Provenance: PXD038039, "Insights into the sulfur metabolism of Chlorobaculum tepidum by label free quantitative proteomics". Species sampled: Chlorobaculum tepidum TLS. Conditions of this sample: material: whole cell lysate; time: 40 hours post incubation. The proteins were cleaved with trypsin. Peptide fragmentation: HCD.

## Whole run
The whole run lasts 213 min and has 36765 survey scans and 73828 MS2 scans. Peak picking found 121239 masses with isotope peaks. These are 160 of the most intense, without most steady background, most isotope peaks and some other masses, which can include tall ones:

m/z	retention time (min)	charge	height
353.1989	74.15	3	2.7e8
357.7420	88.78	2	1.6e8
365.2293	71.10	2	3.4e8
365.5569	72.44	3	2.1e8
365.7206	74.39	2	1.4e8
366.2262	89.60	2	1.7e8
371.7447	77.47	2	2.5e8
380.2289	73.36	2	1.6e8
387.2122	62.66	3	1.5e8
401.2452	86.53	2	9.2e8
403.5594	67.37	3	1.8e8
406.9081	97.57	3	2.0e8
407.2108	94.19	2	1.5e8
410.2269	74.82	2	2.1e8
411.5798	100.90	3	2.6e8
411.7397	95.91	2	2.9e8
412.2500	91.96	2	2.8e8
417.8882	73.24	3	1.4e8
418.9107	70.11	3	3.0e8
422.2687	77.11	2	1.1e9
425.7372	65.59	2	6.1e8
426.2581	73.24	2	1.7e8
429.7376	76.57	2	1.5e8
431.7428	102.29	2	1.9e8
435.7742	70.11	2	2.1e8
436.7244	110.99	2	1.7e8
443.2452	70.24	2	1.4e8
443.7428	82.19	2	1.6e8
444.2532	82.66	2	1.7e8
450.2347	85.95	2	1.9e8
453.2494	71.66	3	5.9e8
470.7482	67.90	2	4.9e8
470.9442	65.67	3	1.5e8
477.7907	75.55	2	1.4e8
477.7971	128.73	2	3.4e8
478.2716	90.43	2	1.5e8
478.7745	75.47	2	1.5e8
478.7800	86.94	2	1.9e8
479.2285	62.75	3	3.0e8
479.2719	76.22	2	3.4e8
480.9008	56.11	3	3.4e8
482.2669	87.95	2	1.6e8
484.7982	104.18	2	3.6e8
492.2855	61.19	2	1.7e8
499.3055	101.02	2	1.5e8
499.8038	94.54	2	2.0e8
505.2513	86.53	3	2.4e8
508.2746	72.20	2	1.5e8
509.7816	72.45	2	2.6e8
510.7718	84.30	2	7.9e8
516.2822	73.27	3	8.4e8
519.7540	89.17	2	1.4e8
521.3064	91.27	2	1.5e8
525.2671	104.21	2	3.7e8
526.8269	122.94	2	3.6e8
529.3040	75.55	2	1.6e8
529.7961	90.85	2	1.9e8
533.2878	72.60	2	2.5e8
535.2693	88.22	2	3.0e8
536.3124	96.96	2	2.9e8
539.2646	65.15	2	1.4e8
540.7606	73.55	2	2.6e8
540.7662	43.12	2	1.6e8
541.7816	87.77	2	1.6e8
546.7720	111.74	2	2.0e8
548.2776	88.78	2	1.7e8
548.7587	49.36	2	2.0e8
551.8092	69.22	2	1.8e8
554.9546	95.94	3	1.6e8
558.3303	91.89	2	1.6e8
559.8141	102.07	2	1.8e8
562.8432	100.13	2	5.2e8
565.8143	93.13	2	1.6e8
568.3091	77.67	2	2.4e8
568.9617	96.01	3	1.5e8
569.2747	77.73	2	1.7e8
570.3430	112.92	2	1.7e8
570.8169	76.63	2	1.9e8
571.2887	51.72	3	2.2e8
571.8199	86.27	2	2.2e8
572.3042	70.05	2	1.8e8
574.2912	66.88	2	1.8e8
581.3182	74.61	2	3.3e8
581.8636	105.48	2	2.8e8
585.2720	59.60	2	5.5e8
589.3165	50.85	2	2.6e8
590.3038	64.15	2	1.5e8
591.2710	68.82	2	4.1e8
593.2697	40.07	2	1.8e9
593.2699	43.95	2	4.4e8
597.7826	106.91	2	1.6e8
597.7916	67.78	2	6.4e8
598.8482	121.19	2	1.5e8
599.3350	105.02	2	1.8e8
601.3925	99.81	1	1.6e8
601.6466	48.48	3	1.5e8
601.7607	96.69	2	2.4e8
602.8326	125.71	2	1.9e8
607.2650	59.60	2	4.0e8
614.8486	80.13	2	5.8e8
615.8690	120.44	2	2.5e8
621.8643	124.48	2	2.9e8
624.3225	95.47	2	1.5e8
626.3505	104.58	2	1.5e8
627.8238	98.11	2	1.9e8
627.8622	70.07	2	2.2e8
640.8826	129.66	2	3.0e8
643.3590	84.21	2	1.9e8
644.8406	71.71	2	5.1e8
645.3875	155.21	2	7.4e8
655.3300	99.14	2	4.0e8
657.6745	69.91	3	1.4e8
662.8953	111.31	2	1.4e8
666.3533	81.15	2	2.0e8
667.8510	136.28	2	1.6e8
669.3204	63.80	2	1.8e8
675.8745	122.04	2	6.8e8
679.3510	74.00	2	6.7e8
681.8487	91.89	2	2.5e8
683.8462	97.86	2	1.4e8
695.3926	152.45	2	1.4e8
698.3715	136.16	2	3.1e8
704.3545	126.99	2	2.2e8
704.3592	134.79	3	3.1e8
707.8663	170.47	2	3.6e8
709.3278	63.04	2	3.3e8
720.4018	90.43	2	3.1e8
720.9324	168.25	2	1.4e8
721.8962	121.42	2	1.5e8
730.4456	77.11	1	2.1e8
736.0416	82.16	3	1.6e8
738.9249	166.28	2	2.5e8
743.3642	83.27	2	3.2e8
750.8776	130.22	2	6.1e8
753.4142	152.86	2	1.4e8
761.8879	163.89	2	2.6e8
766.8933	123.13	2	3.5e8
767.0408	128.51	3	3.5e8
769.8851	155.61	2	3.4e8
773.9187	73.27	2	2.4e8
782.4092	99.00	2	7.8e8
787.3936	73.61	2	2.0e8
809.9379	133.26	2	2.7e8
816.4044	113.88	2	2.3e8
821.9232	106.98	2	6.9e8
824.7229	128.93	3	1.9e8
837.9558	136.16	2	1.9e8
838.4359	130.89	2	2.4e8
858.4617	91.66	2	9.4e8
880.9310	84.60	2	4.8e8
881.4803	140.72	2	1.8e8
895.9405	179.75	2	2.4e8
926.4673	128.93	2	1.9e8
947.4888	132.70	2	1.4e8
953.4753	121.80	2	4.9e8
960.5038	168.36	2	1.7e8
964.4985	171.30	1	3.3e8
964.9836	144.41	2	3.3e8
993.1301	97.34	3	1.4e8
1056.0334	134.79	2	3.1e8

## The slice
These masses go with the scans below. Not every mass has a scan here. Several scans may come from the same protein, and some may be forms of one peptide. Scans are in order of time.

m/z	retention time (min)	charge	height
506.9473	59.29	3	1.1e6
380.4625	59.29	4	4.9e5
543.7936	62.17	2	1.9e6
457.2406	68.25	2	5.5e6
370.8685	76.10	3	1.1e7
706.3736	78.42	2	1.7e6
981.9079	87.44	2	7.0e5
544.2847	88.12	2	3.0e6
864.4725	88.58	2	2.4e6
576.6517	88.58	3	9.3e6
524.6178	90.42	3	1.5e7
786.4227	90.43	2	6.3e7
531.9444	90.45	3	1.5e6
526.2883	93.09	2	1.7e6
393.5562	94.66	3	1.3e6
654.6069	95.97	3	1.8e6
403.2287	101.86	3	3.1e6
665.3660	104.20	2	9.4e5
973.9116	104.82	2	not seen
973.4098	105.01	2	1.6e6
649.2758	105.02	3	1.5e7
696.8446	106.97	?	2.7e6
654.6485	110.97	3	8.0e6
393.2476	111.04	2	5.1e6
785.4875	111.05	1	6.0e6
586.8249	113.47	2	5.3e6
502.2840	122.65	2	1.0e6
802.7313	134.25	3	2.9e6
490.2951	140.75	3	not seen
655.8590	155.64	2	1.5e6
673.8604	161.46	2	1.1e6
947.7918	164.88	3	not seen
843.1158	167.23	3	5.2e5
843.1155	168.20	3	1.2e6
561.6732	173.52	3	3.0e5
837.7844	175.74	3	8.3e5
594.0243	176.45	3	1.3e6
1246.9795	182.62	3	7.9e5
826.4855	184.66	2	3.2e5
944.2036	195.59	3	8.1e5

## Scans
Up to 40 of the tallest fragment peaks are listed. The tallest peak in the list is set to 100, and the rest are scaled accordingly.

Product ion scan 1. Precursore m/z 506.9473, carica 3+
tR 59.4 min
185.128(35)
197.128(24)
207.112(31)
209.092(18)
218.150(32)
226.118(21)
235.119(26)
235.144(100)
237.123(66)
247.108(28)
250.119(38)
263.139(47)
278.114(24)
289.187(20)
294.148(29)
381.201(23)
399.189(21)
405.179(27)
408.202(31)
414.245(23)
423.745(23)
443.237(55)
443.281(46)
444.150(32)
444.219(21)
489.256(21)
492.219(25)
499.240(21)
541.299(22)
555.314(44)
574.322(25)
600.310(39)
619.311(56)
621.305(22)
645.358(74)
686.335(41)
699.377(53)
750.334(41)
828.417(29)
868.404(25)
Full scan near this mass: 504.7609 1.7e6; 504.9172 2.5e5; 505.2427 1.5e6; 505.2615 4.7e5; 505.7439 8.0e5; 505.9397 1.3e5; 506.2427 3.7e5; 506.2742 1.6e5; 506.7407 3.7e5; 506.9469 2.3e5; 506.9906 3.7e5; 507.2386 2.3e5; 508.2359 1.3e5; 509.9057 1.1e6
Annotated peaks:
381.201: b6++
574.322: y5
645.358: y6
Peptide matches:
1) FKNKQDIAEANIK, 0.90
Likely interfering peptide: ALEVGEAPAR (2+, m/z 506.77): b2 185.128, y4 414.245, y6 600.310, y7 699.377, y8 828.417

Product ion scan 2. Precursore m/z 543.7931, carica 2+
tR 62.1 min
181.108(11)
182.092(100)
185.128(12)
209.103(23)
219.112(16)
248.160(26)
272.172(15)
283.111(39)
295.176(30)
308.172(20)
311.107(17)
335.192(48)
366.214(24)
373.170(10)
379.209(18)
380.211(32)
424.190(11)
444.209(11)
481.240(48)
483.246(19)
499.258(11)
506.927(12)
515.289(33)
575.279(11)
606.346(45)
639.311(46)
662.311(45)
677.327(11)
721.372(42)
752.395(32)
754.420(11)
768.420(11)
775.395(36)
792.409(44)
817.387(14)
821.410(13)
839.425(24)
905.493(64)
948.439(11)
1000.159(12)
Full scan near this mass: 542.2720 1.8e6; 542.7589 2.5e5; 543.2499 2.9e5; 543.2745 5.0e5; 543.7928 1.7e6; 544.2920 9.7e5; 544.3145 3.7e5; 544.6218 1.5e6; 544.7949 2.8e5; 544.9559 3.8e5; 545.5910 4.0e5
Annotated peaks: none
Peptide matches: no confident match

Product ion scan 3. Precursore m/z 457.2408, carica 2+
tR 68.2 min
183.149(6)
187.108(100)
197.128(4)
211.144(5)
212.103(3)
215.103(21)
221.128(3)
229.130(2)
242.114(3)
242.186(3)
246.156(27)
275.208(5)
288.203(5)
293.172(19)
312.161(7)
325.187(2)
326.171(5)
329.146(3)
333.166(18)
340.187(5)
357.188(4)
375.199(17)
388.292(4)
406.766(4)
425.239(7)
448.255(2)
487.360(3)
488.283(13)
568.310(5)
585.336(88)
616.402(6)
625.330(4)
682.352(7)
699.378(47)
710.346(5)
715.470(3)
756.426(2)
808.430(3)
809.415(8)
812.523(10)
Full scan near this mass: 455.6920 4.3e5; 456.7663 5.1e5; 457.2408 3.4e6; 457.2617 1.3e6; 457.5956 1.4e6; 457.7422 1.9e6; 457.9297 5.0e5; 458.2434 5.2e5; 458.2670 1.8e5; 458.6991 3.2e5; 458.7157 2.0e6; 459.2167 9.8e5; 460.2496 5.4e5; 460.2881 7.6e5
Annotated peaks:
183.149: internal-PL-CO
187.108: a2
211.144: internal-PL
212.103: internal-NP
215.103: b2
229.130: y2-NH3
246.156: y2
293.172: y5++
325.187: internal-NPL
329.146: b3
340.187: internal-PLE
357.188: y3-H2O
375.199: y3
488.283: y4
568.310: y5-NH3
585.336: y5
682.352: y6-NH3
699.378: y6
Peptide matches:
1) DVNPLEAR, 0.99
Likely interfering peptide: LGSNGEPVEVIKK (3+, m/z 457.26): y2 275.208, y3 388.292, y4 487.360, y5 616.402, y6 715.470, y7 812.523

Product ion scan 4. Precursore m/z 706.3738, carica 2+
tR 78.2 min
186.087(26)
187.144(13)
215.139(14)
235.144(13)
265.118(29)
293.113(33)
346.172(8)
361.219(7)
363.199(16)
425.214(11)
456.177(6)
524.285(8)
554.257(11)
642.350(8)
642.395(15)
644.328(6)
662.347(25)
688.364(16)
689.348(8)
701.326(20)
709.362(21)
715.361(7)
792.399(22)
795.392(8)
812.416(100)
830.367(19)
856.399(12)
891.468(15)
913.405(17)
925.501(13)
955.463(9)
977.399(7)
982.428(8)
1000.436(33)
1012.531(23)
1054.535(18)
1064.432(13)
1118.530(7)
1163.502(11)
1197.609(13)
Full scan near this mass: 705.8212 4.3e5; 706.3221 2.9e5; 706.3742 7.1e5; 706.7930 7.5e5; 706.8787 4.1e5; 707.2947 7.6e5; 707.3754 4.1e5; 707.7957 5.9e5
Annotated peaks:
187.144: a2
215.139: b2
644.328: y5
715.361: y6
795.392: y7-NH3
812.416: y7
925.501: y8
1012.531: y9
1197.609: y11
Peptide matches:
1) LTGQSLPANFHAR, 0.99
Likely interfering peptide: YEYVM[Oxidation]NAYSVR (2+, m/z 705.82): b2 293.113, y3 361.219, b3 456.177, y4 524.285, y6 709.362, y7 856.399, y8 955.463, y9 1118.530

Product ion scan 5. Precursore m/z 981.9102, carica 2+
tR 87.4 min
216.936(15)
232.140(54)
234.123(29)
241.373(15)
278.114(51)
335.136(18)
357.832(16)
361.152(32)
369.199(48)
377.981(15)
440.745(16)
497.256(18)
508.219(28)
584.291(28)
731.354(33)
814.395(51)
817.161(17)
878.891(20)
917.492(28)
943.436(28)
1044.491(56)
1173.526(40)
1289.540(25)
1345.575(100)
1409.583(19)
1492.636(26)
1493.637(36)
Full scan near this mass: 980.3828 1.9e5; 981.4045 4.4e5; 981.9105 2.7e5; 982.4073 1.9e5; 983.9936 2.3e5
Annotated peaks:
232.140: y2
335.136: internal-GYN
369.199: y3
497.256: y4
584.291: y5
731.354: y6
814.395: y7-CH4SO
943.436: y8-CH4SO
1044.491: y9-CH4SO
1173.526: y10-CH4SO
1345.575: y12-CH4SO
1409.583: y12
1492.636: y13-CH4SO
1493.637: y13-CH4SO 13C
Peptide matches:
1) AGYNFGDETEM[Oxidation]FSQHGR picked at isotope +1, 0.90

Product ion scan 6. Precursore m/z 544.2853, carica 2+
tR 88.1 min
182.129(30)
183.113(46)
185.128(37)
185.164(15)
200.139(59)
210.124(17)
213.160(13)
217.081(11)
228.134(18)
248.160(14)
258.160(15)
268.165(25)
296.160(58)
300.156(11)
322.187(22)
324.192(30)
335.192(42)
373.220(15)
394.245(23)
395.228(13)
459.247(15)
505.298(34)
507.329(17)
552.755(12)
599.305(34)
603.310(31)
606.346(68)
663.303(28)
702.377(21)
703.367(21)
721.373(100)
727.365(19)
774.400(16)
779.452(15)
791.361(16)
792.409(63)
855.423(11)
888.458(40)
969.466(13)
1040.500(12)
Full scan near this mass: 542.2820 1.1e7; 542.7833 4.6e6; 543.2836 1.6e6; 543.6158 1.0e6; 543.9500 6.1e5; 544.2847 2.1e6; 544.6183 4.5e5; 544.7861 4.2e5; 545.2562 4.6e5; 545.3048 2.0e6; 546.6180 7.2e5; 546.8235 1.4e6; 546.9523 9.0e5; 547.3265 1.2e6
Annotated peaks:
185.128: internal-AL
217.081: internal-DT
248.160: y2
268.165: a3
296.160: b3
300.156: internal-LAD
335.192: y3
505.298: y5
606.346: y6
703.367: y7-H2O
721.373: y7
774.400: y8-H2O
792.409: y8
Peptide matches:
1) [Gln->pyro-Glu]-QALADTGLSTK, 0.99
Likely interfering peptide: VVWVTEPTR (2+, m/z 543.80): y3 373.220, y5 603.310, y6 702.377, y7 888.458

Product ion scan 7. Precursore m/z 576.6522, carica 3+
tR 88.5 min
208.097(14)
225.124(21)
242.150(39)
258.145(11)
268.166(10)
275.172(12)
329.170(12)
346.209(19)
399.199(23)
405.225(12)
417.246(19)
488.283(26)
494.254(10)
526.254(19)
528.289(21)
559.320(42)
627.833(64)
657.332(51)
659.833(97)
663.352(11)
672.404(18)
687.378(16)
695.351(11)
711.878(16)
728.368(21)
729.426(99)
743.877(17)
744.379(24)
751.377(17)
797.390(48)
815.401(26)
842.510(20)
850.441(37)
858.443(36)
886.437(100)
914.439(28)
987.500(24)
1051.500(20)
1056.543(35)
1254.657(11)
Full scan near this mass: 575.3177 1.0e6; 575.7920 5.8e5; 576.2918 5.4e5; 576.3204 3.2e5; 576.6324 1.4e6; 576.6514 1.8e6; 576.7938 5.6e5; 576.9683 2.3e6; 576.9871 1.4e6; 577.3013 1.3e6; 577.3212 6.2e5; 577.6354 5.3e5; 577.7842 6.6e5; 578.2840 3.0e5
Annotated peaks:
242.150: internal-AIG
258.145: y2-NH3
275.172: y2
329.170: b6++
346.209: y3
399.199: b8-H2O++
417.246: y4
488.283: y5
528.289: b5
559.320: y6
657.332: b6
672.404: y7
728.368: b7
729.426: y8
797.390: b8-H2O
815.401: b8
842.510: y9
858.443: a9
886.437: b9
1056.543: b11
Peptide matches:
1) RVTGNEASAIGLAAAAQK, 0.99

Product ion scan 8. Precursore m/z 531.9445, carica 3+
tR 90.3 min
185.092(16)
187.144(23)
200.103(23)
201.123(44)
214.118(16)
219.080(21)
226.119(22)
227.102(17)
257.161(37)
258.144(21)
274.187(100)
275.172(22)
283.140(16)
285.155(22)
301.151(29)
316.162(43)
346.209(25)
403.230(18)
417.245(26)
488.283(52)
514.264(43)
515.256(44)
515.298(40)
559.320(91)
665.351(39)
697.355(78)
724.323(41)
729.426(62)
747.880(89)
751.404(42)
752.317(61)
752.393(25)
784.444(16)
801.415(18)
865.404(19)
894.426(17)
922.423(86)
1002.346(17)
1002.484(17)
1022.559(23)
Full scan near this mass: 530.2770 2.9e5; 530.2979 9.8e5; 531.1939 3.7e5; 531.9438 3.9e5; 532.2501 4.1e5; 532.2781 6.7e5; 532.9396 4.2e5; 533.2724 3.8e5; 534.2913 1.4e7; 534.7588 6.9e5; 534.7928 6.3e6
Against scan 7, the neutral mass is about 134.12 Da lighter. Shared peaks include scan 7's y2, y3, y4, y5, y6 and y8. Shifted by that mass: scan 7's b9 to 752.317 (b8 here), b11 to 922.423 (b10 here).
Annotated peaks:
200.103: internal-AQ
201.123: b2
214.118: internal-AAA
257.161: y2-H2O
258.144: b3
275.172: y2
285.155: internal-AAAA
346.209: y3
417.245: y4
488.283: y5
559.320: y6
697.355: y15++
724.323: a8
729.426: y8
747.880: y16++
752.317: b8
865.404: b9
894.426: a10
922.423: b10
Peptide matches:
1) VTGNEASAIGLAAAAQK, carrying a sodium ion in place of a proton (+21.982 Da) at an undetermined site, 0.90

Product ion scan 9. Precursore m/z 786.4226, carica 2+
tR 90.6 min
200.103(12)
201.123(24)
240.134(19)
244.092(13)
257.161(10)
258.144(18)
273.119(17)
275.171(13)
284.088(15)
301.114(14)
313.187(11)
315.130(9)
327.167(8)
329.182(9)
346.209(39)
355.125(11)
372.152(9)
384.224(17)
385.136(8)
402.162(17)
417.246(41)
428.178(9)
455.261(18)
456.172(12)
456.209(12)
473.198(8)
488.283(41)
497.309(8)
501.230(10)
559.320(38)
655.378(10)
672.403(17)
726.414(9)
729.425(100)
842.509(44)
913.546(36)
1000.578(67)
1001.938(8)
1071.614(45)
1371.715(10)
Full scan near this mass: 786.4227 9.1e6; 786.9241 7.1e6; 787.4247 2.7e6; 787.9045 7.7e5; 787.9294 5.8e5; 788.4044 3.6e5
Compared with scan 8, this peptide measures about 21.98 Da lighter. The peaks in common include that scan's b2, b3, y2, y3, y4, y5, y6 and y8.
Annotated peaks:
200.103: internal-AQ
201.123: b2
240.134: b3-H2O
244.092: internal-NE
257.161: y2-H2O
258.144: b3
273.119: internal-TGN
275.171: y2
301.114: internal-GNE
313.187: internal-GLAA
315.130: internal-NEA
329.182: y3-NH3
346.209: y3
372.152: internal-GNEA
402.162: internal-TGNE
417.246: y4
488.283: y5
501.230: b5
559.320: y6
655.378: y7-NH3
672.403: y7
729.425: y8
842.509: y9
913.546: y10
1000.578: y11
1071.614: y12
1371.715: y15
Peptide matches:
1) VTGNEASAIGLAAAAQK, 0.99

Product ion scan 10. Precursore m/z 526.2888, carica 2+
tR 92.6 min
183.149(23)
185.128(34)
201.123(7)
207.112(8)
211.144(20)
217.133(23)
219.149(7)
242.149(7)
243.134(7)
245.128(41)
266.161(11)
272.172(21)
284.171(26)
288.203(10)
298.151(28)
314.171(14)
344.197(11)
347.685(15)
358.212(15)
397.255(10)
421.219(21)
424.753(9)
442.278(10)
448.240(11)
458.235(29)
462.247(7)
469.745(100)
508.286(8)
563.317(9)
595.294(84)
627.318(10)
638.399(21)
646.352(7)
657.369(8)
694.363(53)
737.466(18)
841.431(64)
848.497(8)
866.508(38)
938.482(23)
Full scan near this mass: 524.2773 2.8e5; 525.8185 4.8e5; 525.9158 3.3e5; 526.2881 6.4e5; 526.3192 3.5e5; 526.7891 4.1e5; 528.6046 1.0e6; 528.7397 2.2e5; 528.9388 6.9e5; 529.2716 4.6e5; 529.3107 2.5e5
Annotated peaks:
183.149: a2
211.144: b2
217.133: internal-PF-CO
245.128: internal-PF
272.172: y2
298.151: y5++
344.197: internal-PFV
347.685: y6++
358.212: b3
421.219: y7++
458.235: y4
469.745: y8++
595.294: y5
694.363: y6
841.431: y7
938.482: y8
Peptide matches:
1) LPFVHADRP, 0.99
Likely interfering peptide: AIEVLQLHK (2+, m/z 525.82): b2 185.128, y2 284.171, b3 314.171, y3 397.255, y5 638.399, y6 737.466, y7 866.508

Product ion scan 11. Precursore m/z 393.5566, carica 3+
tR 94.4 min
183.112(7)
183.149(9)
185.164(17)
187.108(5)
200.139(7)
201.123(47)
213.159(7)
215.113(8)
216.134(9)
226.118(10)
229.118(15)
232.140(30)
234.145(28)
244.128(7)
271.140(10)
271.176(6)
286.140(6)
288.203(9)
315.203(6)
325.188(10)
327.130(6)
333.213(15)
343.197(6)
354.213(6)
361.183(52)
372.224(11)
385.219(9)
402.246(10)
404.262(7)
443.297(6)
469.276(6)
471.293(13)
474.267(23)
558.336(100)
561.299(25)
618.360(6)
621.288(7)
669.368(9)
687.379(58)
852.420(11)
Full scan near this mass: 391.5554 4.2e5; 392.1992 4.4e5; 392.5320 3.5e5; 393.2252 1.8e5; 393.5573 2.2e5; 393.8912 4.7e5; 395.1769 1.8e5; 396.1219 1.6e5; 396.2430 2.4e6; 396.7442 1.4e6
Annotated peaks:
215.113: y2-NH3
216.134: b2
232.140: y2
315.203: b3
343.197: internal-SVVG
361.183: y3
443.297: a5
471.293: b5
474.267: y4
561.299: y5
618.360: b6
687.379: b7-H2O
Peptide matches:
1) KSVVGFSLEGR, 0.98

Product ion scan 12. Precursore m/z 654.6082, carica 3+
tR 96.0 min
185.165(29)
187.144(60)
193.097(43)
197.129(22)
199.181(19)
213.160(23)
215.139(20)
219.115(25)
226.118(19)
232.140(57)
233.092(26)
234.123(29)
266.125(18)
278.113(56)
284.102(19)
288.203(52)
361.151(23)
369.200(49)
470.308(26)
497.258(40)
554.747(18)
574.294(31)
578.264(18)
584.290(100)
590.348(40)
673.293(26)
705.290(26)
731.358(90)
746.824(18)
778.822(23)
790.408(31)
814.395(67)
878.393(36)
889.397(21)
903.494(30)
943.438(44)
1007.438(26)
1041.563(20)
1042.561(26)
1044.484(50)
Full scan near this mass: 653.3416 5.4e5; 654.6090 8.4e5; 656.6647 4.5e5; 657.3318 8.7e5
Annotated peaks:
232.140: y2
369.200: y3
497.258: y4
554.747: y9++
584.290: y5
673.293: y12-CH4SO++
705.290: y12++
731.358: y6
746.824: y13-CH4SO++
778.822: y13++
814.395: y7-CH4SO
878.393: y7
943.438: y8-CH4SO
1007.438: y8
1044.484: y9-CH4SO
Peptide matches:
1) AGYNFGDETEM[Oxidation]FSQHGR, 0.99

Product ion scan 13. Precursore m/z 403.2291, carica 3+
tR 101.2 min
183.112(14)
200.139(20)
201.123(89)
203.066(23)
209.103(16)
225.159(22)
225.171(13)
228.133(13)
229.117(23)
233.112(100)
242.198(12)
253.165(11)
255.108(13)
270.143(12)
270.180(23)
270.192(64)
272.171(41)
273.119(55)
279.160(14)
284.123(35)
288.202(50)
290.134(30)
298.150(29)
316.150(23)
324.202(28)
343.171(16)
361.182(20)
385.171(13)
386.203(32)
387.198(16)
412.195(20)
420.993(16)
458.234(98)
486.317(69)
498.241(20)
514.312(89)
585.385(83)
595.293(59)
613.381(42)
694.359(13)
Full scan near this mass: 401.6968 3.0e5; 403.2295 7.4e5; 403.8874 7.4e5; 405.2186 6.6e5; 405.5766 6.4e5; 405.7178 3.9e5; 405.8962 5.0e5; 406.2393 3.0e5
Against scan 10, this peptide measures about 156.10 Da heavier. Recurring here: that scan's y2, y4, y5, y5++ and y6. Moved by the same mass: that scan's b3 to 514.312 (b4 here).
Annotated peaks:
242.198: a2
253.165: b2-NH3
270.192: b2
272.171: y2
298.150: y5++
343.171: internal-ADR
387.198: y3
458.234: y4
486.317: a4
514.312: b4
585.385: a5
595.293: y5
613.381: b5
694.359: y6
Peptide matches:
1) RLPFVHADRP, 0.99

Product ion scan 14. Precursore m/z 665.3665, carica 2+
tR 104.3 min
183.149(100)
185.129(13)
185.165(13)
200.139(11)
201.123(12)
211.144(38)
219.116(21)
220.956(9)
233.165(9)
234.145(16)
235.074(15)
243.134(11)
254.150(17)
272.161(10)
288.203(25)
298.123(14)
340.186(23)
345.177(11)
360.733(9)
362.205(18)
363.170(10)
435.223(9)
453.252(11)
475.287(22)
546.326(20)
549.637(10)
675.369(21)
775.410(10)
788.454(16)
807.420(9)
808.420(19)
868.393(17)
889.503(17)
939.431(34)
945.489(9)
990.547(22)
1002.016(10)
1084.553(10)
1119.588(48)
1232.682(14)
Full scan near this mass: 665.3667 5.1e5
Annotated peaks:
183.149: a2
185.129: internal-AL
211.144: b2
234.145: y2
243.134: internal-LE
340.186: b3
345.177: y3-NH3
362.205: y3
475.287: y4
546.326: y5
675.369: y6
788.454: y7
889.503: y8
990.547: y9
1119.588: y10
1232.682: y11
Peptide matches:
1) PLETTIEALQSK, 0.99

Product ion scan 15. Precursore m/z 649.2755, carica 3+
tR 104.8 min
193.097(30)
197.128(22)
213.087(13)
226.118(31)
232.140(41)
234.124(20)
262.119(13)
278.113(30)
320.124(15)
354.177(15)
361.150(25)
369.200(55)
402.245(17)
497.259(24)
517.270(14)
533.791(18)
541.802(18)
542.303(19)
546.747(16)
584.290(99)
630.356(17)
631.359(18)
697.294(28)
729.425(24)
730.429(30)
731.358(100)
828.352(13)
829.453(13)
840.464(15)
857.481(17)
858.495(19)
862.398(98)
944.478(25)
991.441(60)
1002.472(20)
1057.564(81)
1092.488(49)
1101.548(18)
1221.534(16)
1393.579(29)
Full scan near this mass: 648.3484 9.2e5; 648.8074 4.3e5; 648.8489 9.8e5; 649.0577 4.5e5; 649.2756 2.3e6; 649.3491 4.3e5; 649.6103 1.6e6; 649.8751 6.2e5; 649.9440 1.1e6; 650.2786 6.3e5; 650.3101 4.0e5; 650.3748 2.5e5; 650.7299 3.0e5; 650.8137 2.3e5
Compared with scan 12, the neutral mass is about 16.00 Da lighter. Recurring here: scan 12's y2, y3, y4, y5 and y6. Shifted by that mass, divided by the ion's charge: scan 12's y7 to 862.398, y8 to 991.441, y9++ to 546.747, y12++ to 697.294.
Annotated peaks:
232.140: y2
234.124: internal-NF-CO
262.119: internal-NF
278.113: internal-YN
320.124: internal-FGD
369.200: y3
497.259: y4
546.747: y9++
584.290: y5
697.294: y12++
731.358: y6
862.398: y7
991.441: y8
1092.488: y9
1221.534: y10
1393.579: y12
Peptide matches:
1) AGYNFGDETEMFSQHGR, 0.99
Likely interfering peptide: VDPQQVIDQVR (2+, m/z 648.85): y3 402.245, y4 517.270, y5 630.356, y6 729.425, y7 857.481

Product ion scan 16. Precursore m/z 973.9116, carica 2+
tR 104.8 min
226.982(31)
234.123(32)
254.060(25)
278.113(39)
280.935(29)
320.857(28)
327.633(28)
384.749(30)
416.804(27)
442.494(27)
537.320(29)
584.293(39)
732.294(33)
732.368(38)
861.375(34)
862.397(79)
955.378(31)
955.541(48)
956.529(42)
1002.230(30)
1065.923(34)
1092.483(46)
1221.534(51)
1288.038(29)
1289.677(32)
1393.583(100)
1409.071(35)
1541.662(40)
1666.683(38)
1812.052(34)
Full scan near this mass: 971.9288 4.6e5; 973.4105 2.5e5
Annotated peaks:
584.293: y5
862.397: y7
955.378: b9
1092.483: y9
1221.534: y10
1393.583: y12
Peptide matches:
1) AGYNFGDETEMFSQHGR picked at isotope +1, 0.90

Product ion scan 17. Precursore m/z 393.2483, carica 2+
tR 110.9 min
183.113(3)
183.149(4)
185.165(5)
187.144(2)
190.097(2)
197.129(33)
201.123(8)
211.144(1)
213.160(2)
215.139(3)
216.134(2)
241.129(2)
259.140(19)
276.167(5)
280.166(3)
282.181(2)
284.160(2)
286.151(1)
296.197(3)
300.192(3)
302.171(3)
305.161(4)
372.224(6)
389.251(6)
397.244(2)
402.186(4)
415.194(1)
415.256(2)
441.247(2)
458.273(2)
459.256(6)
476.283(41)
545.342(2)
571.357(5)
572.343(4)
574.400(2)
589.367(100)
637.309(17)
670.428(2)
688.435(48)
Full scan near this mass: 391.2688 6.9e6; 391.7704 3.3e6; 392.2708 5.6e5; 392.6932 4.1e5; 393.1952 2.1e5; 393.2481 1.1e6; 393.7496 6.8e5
Annotated peaks:
183.113: internal-IS-H2O
185.165: internal-VI-CO
187.144: internal-LT-CO
197.129: b2
201.123: internal-IS
213.160: internal-VI
215.139: internal-LT
259.140: y2-NH3
276.167: y2
282.181: internal-VIS-H2O
284.160: internal-SLT-H2O
300.192: internal-VIS
302.171: internal-SLT
372.224: y3-NH3
389.251: y3
397.244: b4
415.256: internal-ISLT
458.273: y4-H2O
459.256: y4-NH3
476.283: y4
571.357: y5-H2O
572.343: y5-NH3
589.367: y5
670.428: y6-H2O
688.435: y6
Peptide matches:
1) PVISLTR, 0.99

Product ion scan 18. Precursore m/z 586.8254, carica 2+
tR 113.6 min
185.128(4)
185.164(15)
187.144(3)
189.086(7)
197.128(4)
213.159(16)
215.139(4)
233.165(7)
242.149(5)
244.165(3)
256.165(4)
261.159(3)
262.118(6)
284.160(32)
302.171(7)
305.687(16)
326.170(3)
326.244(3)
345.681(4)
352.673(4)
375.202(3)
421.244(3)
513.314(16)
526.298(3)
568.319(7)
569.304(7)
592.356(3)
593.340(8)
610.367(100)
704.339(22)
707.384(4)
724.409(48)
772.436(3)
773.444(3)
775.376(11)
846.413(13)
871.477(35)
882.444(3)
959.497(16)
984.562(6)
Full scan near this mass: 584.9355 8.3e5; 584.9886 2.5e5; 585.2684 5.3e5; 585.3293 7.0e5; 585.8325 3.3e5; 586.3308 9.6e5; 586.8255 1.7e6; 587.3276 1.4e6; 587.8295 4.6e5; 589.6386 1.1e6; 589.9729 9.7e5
Annotated peaks:
187.144: internal-TL-CO
189.086: b2
197.128: internal-TL-H2O
215.139: internal-TL
233.165: internal-LF-CO
242.149: internal-AGL
261.159: internal-LF
262.118: internal-FN
284.160: b3-H2O
302.171: b3
305.687: y6++
375.202: internal-LFN
513.314: y5
593.340: y6-NH3
610.367: y6
707.384: y7-NH3
724.409: y7
871.477: y8
984.562: y9
Peptide matches:
1) STLFNPPAGLR, 0.99

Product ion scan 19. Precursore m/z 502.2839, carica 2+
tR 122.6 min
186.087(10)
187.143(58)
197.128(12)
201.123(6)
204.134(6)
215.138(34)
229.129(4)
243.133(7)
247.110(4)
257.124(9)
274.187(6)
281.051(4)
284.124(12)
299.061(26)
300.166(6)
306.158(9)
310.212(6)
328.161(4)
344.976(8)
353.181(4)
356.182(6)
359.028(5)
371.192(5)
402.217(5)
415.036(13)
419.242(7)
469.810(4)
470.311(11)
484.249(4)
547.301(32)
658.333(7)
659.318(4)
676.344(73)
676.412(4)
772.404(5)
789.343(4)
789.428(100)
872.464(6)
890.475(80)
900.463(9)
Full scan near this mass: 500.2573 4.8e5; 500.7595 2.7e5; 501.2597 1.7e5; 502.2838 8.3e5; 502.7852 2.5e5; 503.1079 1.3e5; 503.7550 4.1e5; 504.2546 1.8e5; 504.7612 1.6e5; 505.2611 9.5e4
Annotated peaks:
187.143: a2
197.128: b2-H2O
215.138: b2
243.133: internal-IE
306.158: y2
310.212: b3-H2O
353.181: internal-IEQ-H2O
371.192: internal-IEQ
402.217: y3-NH3
419.242: y3
547.301: y4
658.333: y5-H2O
659.318: y5-NH3
676.344: y5
772.404: y6-NH3
789.428: y6
872.464: y7-H2O
890.475: y7
Peptide matches:
1) ITIEQLMR, 0.99

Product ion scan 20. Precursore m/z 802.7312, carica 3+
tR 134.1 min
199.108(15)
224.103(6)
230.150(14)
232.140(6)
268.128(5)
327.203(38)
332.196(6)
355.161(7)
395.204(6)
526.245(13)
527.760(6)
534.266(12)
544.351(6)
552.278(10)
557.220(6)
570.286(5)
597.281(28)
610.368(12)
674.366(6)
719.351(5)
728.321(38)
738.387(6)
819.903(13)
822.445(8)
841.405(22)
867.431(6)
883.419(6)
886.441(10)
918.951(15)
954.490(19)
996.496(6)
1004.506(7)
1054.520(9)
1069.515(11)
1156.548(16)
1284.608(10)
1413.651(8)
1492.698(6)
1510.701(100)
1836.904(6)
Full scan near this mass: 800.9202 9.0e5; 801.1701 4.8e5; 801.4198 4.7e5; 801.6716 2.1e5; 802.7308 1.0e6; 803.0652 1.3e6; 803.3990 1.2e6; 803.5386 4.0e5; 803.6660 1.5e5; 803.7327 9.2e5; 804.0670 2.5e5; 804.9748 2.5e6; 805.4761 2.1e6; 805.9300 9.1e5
Annotated peaks:
199.108: internal-PT
230.150: internal-TK
232.140: y2
327.203: internal-PTK
355.161: internal-PEQ
395.204: y3
526.245: y4
552.278: b7-H2O
557.220: internal-PEQSD
570.286: b7
597.281: y5
728.321: y6
819.903: y14++
841.405: y7
918.951: y16++
954.490: y8
1054.520: y19++
1069.515: y9
1156.548: y10
1284.608: y11
1413.651: y12
1492.698: y13-H2O
1510.701: y13
1836.904: y16
Peptide matches:
1) GGPSTGLPTKPEQSDLLMAMYGR, 0.99

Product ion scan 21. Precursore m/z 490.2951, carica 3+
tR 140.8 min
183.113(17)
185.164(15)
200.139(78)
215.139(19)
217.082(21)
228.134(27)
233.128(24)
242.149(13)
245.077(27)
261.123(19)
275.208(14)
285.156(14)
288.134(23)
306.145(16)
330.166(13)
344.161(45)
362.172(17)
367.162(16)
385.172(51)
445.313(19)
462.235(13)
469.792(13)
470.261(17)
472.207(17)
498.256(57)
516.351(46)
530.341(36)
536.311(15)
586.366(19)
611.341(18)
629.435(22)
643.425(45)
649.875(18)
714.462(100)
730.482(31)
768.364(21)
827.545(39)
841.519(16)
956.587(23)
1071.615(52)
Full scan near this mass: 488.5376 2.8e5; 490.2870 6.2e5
Annotated peaks:
228.134: a3
242.149: internal-LAG
275.208: y2
330.166: internal-SEI
367.162: b4-H2O
385.172: b4
445.313: y4
470.261: a5
498.256: b5
516.351: y5
611.341: b6
629.435: y6
730.482: y7
841.519: y8-NH3
Peptide matches:
1) PASEILQTLAGLKK, 0.99

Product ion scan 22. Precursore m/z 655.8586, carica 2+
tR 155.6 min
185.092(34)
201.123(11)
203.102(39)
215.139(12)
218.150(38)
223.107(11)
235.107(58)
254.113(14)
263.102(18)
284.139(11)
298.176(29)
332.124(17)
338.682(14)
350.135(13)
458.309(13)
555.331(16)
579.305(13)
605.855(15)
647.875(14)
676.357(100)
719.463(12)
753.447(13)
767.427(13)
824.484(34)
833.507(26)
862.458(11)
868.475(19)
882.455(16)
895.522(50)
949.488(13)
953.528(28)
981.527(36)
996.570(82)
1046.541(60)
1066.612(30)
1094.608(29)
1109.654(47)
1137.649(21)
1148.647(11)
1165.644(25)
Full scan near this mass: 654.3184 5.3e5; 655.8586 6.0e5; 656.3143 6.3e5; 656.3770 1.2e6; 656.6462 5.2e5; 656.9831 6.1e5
Annotated peaks:
223.107: a2
458.309: y4
Peptide matches:
1) YSDLNFILLGR, 0.60

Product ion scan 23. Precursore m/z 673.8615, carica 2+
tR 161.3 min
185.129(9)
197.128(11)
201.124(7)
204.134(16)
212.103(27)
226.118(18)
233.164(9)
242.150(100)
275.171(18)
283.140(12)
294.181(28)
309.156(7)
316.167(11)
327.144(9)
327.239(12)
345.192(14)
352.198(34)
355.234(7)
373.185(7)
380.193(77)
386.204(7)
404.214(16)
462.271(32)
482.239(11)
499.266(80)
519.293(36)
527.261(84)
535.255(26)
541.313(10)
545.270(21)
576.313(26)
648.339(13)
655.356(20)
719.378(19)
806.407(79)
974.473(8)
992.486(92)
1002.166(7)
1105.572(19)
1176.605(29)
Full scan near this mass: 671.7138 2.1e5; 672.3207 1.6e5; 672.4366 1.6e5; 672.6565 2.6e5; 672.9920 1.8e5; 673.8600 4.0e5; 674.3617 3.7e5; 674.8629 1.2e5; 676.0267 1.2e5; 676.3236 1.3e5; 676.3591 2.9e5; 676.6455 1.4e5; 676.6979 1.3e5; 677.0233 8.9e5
Annotated peaks:
185.129: internal-AL
204.134: y2
242.150: b3
275.171: y3
316.167: internal-ALM
327.239: a4
355.234: b4
386.204: y4-H2O
404.214: y4
535.255: y5
541.313: b5
648.339: y6
719.378: y7
806.407: y8
974.473: y9-H2O
992.486: y9
1105.572: y10
1176.605: y11
Peptide matches:
1) AVALWSALMEAGK, 0.99

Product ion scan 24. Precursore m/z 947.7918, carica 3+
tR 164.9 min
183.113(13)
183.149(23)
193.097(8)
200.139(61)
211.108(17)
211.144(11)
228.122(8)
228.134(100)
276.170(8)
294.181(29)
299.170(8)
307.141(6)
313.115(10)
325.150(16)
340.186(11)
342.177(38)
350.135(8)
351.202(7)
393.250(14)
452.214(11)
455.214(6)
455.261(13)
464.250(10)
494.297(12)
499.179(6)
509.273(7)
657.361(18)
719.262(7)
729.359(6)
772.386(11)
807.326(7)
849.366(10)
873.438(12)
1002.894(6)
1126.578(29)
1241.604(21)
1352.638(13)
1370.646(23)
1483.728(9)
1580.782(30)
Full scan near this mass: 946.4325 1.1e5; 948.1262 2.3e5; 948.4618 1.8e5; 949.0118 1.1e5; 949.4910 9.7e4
Annotated peaks:
183.149: internal-PL-CO
200.139: a2
211.108: b2-NH3
211.144: internal-PL
228.134: b2
276.170: y2-H2O
294.181: y2
299.170: internal-NLA
325.150: b3-NH3
340.186: internal-PLE
342.177: b3
350.135: internal-YGE
393.250: y3
455.214: internal-PLED
455.261: b4
494.297: y4
509.273: b5-NH3
657.361: y5
729.359: b7-NH3
772.386: y6
873.438: y7
1126.578: y10
1241.604: y11
1352.638: y12-H2O
1370.646: y12
1483.728: y13
1580.782: y14
Peptide matches:
1) NLNLAGYGETNNPLEDGT[Dehydrated]LTDYTVFK, 0.75
2) NLNLAGYGETNNPLED[Dehydrated]GTLTDYTVFK, 0.05
These differ only in where the modification sits.

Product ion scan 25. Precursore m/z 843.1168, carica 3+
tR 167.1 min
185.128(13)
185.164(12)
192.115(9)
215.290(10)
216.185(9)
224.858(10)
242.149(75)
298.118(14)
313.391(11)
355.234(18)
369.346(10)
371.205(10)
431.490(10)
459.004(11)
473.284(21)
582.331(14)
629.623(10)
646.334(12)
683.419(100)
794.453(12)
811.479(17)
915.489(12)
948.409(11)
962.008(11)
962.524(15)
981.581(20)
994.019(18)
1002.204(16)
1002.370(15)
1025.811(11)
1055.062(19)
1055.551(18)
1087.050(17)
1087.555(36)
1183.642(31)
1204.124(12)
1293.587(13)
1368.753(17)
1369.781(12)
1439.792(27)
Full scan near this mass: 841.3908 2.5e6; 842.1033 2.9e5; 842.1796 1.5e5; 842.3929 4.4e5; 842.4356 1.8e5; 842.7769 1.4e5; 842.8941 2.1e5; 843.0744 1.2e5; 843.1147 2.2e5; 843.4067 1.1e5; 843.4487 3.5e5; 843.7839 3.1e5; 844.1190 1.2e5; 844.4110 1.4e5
Annotated peaks:
185.128: internal-AL
242.149: b3
355.234: b4
371.205: internal-ALW
473.284: y5
683.419: y7
794.453: b8-H2O
811.479: y8
981.581: y10
994.019: y20++
1055.062: y21-CH4SO++
1087.050: y21++
1087.555: y21++ 13C
1183.642: y12
1368.753: y14
1439.792: y15
Peptide matches:
1) AVALWSALM[Oxidation]EAGKSDGIQPIGLGAR, 0.90

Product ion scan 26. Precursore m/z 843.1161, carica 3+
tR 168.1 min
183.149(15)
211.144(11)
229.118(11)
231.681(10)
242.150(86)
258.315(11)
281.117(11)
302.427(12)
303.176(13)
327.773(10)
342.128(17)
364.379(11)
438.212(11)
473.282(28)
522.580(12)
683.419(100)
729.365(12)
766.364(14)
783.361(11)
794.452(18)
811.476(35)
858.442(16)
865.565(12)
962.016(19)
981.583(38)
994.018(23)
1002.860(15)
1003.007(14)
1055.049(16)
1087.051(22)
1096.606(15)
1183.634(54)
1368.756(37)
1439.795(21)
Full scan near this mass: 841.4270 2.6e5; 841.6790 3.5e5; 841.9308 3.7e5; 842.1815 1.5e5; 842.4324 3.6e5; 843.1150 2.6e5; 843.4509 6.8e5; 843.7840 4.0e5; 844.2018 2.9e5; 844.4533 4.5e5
Same precursor as scan 25. Recurring here: that scan's y7, y8, y10, y12, y14, y15, y20++ and y21++.
Annotated peaks:
183.149: internal-PI-CO
211.144: internal-PI
242.150: b3
303.176: y3
473.282: y5
683.419: y7
794.452: b8-H2O
811.476: y8
858.442: y17++
962.016: y20-CH4SO++
981.583: y10
994.018: y20++
1087.051: y21++
1096.606: y11
1183.634: y12
1368.756: y14
1439.795: y15
Peptide matches:
1) AVALWSALM[Oxidation]EAGKSDGIQPIGLGAR, 0.99

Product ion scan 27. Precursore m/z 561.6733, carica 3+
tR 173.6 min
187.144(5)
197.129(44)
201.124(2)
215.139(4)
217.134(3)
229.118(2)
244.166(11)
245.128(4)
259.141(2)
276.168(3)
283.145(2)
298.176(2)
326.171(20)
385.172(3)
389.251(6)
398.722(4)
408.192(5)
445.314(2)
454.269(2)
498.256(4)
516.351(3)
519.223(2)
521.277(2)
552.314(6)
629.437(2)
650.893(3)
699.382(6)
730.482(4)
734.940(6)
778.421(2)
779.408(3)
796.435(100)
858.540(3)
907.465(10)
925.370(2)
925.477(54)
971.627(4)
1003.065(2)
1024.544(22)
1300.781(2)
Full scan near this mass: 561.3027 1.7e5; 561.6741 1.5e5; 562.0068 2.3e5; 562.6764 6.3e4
Relative to scan 21, this peptide measures about 214.13 Da heavier. Shared peaks include that scan's y4, y5, y6 and y7.
Annotated peaks:
187.144: a2
197.129: b2-H2O
215.139: b2
385.172: internal-PASE
445.314: y4
498.256: internal-PASEI
516.351: y5
629.437: y6
650.893: y12++
730.482: y7
734.940: y14++
858.540: y8
971.627: y9
1300.781: y12
Peptide matches:
1) ITPASEILQTLAGLKK, 0.99

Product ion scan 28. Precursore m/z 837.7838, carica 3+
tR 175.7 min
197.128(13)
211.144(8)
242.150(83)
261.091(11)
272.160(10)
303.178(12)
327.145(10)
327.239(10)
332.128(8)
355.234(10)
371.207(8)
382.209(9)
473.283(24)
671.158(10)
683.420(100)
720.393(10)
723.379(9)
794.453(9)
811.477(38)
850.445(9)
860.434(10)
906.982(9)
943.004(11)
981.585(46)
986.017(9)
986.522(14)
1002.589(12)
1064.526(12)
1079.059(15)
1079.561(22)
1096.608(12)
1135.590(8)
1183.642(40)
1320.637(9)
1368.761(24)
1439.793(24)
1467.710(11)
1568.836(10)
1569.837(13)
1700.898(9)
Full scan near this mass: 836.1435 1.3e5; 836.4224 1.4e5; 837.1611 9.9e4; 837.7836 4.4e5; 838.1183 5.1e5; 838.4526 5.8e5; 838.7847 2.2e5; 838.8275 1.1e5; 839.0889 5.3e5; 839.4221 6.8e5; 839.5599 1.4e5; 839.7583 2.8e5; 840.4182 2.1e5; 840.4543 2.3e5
Against scan 26, this peptide measures about 16.00 Da lighter. The peaks in common include scan 26's y5, y7, y8, y10, y11, y12, y14 and y15. Shifted by that mass, divided by the ion's charge: that scan's y17++ to 850.445, y20++ to 986.017, y21++ to 1079.059.
Annotated peaks:
211.144: internal-PI
242.150: b3
261.091: internal-ME
272.160: internal-SAL
303.178: y3
327.239: a4
332.128: internal-MEA
355.234: b4
371.207: internal-ALW
473.283: y5
683.420: y7
720.393: y15++
794.453: b8-H2O
811.477: y8
850.445: y17++
906.982: y18++
981.585: y10
986.017: y20++
986.522: y20++ 13C
1079.059: y21++
1079.561: y21++ 13C
1096.608: y11
1135.590: y22++
1183.642: y12
1368.761: y14
1439.793: y15
1568.836: y16
1569.837: y16 13C
Peptide matches:
1) AVALWSALMEAGKSDGIQPIGLGAR, 0.99

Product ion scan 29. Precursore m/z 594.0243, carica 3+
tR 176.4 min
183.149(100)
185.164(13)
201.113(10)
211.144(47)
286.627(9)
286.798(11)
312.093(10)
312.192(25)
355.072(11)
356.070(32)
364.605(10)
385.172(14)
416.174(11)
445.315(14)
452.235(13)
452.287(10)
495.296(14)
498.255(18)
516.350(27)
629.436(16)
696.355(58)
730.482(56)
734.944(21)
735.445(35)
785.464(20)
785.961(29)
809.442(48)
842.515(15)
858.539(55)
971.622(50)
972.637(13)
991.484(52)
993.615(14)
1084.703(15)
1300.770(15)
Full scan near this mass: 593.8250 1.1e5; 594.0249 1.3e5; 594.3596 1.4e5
Relative to scan 27, this peptide measures about 97.05 Da heavier. The peaks in common include that scan's y4, y5, y6, y7, y8, y9, y12 and y14++. Moved by the same mass: scan 27's b2 to 312.192 (b3 here).
Annotated peaks:
183.149: a2
211.144: b2
312.192: b3
385.172: internal-PASE
445.315: y4
498.255: internal-PASEI
516.350: y5
629.436: y6
696.355: b7
730.482: y7
734.944: y14++
735.445: y14++ 13C
785.464: y15++
785.961: y15++ 13C
809.442: b8
858.539: y8
971.622: y9
1084.703: y10
1300.770: y12
Peptide matches:
1) PITPASEILQTLAGLKK, 0.99

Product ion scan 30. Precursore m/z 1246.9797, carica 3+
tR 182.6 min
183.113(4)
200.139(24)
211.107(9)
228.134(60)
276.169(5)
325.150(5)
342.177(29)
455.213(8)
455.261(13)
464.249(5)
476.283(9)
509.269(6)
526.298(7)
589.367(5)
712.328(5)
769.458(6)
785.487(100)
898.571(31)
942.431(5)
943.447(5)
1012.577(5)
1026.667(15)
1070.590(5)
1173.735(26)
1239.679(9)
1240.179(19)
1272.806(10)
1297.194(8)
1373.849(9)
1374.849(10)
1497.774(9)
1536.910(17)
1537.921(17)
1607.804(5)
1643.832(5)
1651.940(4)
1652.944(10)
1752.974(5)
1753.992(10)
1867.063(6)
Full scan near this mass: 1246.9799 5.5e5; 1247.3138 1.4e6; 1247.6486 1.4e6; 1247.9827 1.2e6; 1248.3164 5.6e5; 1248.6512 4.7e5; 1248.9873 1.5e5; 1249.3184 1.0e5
Relative to scan 17, the neutral mass is about 2953.44 Da heavier. The peaks in common include that scan's y2, y4 and y5.
Annotated peaks:
200.139: a2
211.107: b2-NH3
228.134: b2
276.169: y2
325.150: b3-NH3
342.177: b3
455.213: internal-PLED
455.261: b4
476.283: y4
509.269: b5-NH3
526.298: b5
589.367: y5
785.487: y7
898.571: y8
1012.577: y18++
1026.667: y9
1173.735: y10
1239.679: y22++
1240.179: y22++ 13C
1272.806: y11
1373.849: y12
1374.849: y12 13C
1536.910: y13
1537.921: y13 13C
1651.940: y14
1752.974: y15
Peptide matches:
1) NLNLAGYGETNNPLEDGTLTDYTVFKIPVISLTR, 0.99

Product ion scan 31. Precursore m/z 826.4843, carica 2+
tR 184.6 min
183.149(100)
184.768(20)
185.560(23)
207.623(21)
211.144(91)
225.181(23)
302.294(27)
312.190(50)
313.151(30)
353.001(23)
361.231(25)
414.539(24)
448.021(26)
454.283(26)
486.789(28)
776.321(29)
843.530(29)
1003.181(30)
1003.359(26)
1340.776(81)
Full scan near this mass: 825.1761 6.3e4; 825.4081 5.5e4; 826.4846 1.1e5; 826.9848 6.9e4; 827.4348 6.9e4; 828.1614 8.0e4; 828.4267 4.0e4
Compared with scan 29, the neutral mass is about 128.10 Da lighter. Recurring here: that scan's b2 and b3. Moved by the same mass: scan 29's y9 to 843.530 (y8 here).
Annotated peaks:
183.149: a2
211.144: b2
312.190: b3
843.530: y8
1340.776: y13
Peptide matches:
1) PITPASEILQTLAGLK, 0.60

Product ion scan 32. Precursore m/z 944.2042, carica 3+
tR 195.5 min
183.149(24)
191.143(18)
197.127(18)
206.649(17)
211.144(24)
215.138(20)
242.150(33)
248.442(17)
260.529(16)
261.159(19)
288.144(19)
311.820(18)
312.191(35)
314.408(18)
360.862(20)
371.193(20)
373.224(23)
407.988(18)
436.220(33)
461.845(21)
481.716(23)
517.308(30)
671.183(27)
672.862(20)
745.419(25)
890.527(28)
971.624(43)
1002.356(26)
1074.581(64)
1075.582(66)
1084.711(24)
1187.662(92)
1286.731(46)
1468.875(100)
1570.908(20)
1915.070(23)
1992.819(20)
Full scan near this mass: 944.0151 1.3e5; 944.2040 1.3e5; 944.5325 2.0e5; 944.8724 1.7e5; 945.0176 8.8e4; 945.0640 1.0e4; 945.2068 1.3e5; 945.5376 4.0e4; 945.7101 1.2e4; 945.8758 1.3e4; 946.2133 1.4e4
Annotated peaks:
242.150: b3
312.191: internal-PIT
371.193: b4
890.527: y17++
971.624: y9
1084.711: y10
1468.875: y14
Peptide matches:
1) AGLELFLGSYPITPASEILQTLAGLKK, 0.60

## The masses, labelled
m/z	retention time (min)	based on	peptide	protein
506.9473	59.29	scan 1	FKNKQDIAEANIK	Alpha oxoglutarate ferredoxin oxidoreductase, alpha subunit (Q8KG07)
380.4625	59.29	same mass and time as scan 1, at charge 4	FKNKQDIAEANIK	Alpha oxoglutarate ferredoxin oxidoreductase, alpha subunit (Q8KG07)
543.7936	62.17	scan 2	not assigned	-
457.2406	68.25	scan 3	DVNPLEAR	gcvT
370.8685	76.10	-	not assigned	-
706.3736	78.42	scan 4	LTGQSLPANFHAR	D-alanyl-D-alanine carboxypeptidease, putative (Q8KFK2)
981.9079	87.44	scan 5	AGYNFGDETEM[Oxidation]FSQHGR picked at isotope +1	Alpha oxoglutarate ferredoxin oxidoreductase, alpha subunit (Q8KG07)
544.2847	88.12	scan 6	[Gln->pyro-Glu]-QALADTGLSTK	Alpha oxoglutarate ferredoxin oxidoreductase, alpha subunit (Q8KG07)
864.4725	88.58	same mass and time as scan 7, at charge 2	RVTGNEASAIGLAAAAQK	Alpha oxoglutarate ferredoxin oxidoreductase, alpha subunit (Q8KG07)
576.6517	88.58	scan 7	RVTGNEASAIGLAAAAQK	Alpha oxoglutarate ferredoxin oxidoreductase, alpha subunit (Q8KG07)
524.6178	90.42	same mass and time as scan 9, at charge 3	VTGNEASAIGLAAAAQK	Alpha oxoglutarate ferredoxin oxidoreductase, alpha subunit (Q8KG07)
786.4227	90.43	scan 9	VTGNEASAIGLAAAAQK	Alpha oxoglutarate ferredoxin oxidoreductase, alpha subunit (Q8KG07)
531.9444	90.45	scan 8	VTGNEASAIGLAAAAQK + a sodium ion in place of a proton (+21.982 Da) (site open)	Alpha oxoglutarate ferredoxin oxidoreductase, alpha subunit (Q8KG07)
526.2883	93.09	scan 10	LPFVHADRP	gcvT
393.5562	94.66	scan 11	KSVVGFSLEGR	gcvT
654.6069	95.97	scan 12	AGYNFGDETEM[Oxidation]FSQHGR	Alpha oxoglutarate ferredoxin oxidoreductase, alpha subunit (Q8KG07)
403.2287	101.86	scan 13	RLPFVHADRP	gcvT
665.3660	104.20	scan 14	PLETTIEALQSK	Alpha oxoglutarate ferredoxin oxidoreductase, alpha subunit (Q8KG07)
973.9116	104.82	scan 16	AGYNFGDETEMFSQHGR picked at isotope +1	Alpha oxoglutarate ferredoxin oxidoreductase, alpha subunit (Q8KG07)
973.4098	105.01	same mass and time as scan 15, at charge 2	AGYNFGDETEMFSQHGR	Alpha oxoglutarate ferredoxin oxidoreductase, alpha subunit (Q8KG07)
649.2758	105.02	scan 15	AGYNFGDETEMFSQHGR	Alpha oxoglutarate ferredoxin oxidoreductase, alpha subunit (Q8KG07)
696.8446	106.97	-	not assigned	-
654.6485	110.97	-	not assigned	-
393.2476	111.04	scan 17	PVISLTR	Alpha oxoglutarate ferredoxin oxidoreductase, alpha subunit (Q8KG07)
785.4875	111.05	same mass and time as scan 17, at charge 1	PVISLTR	Alpha oxoglutarate ferredoxin oxidoreductase, alpha subunit (Q8KG07)
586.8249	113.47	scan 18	STLFNPPAGLR	D-alanyl-D-alanine carboxypeptidease, putative (Q8KFK2)
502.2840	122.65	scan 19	ITIEQLMR	D-alanyl-D-alanine carboxypeptidease, putative (Q8KFK2)
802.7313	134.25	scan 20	GGPSTGLPTKPEQSDLLMAMYGR	Alpha oxoglutarate ferredoxin oxidoreductase, alpha subunit (Q8KG07)
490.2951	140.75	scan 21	PASEILQTLAGLKK	Alpha oxoglutarate ferredoxin oxidoreductase, alpha subunit (Q8KG07)
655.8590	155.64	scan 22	YSDLNFILLGR (uncertain)	D-alanyl-D-alanine carboxypeptidease, putative (Q8KFK2), if the peptide is right
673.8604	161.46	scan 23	AVALWSALMEAGK	gcvT
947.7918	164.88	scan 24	NLNLAGYGETNNPLEDGT[Dehydrated]LTDYTVFK (uncertain)	Alpha oxoglutarate ferredoxin oxidoreductase, alpha subunit (Q8KG07), if the peptide is right
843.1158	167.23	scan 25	AVALWSALM[Oxidation]EAGKSDGIQPIGLGAR	gcvT
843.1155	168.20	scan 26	AVALWSALM[Oxidation]EAGKSDGIQPIGLGAR	gcvT
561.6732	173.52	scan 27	ITPASEILQTLAGLKK	Alpha oxoglutarate ferredoxin oxidoreductase, alpha subunit (Q8KG07)
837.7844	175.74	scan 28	AVALWSALMEAGKSDGIQPIGLGAR	gcvT
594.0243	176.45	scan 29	PITPASEILQTLAGLKK	Alpha oxoglutarate ferredoxin oxidoreductase, alpha subunit (Q8KG07)
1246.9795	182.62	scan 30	NLNLAGYGETNNPLEDGTLTDYTVFKIPVISLTR	Alpha oxoglutarate ferredoxin oxidoreductase, alpha subunit (Q8KG07)
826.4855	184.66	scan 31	PITPASEILQTLAGLK (uncertain)	Alpha oxoglutarate ferredoxin oxidoreductase, alpha subunit (Q8KG07), if the peptide is right
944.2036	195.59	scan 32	AGLELFLGSYPITPASEILQTLAGLKK (uncertain)	Alpha oxoglutarate ferredoxin oxidoreductase, alpha subunit (Q8KG07), if the peptide is right

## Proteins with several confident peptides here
- Scans 1, 5, 6, 7, 8, 9, 12, 14, 15, 16, 17, 20, 21, 27, 29 and 30: 12 peptides of Alpha oxoglutarate ferredoxin oxidoreductase, alpha subunit (CT0163, Q8KG07). These scans cover residues 123-167, 188-212, 216-232, 247-264, 275-291 and 353-375 of its 627 residues. Scans 24, 31 and 32 may belong here too.
- Scans 3, 10, 11, 13, 23, 25, 26 and 28: 6 peptides of Aminomethyltransferase (gcvT, Q8KBJ9). These scans cover residues 205-229, 248-255, 282-292 and 356-365 of its 365 residues.
- Scans 4, 18 and 19: 3 peptides of D-alanyl-D-alanine carboxypeptidease, putative (CT0324, Q8KFK2). These scans cover residues 130-137, 192-204 and 213-223 of its 380 residues. Scan 22 may belong here too.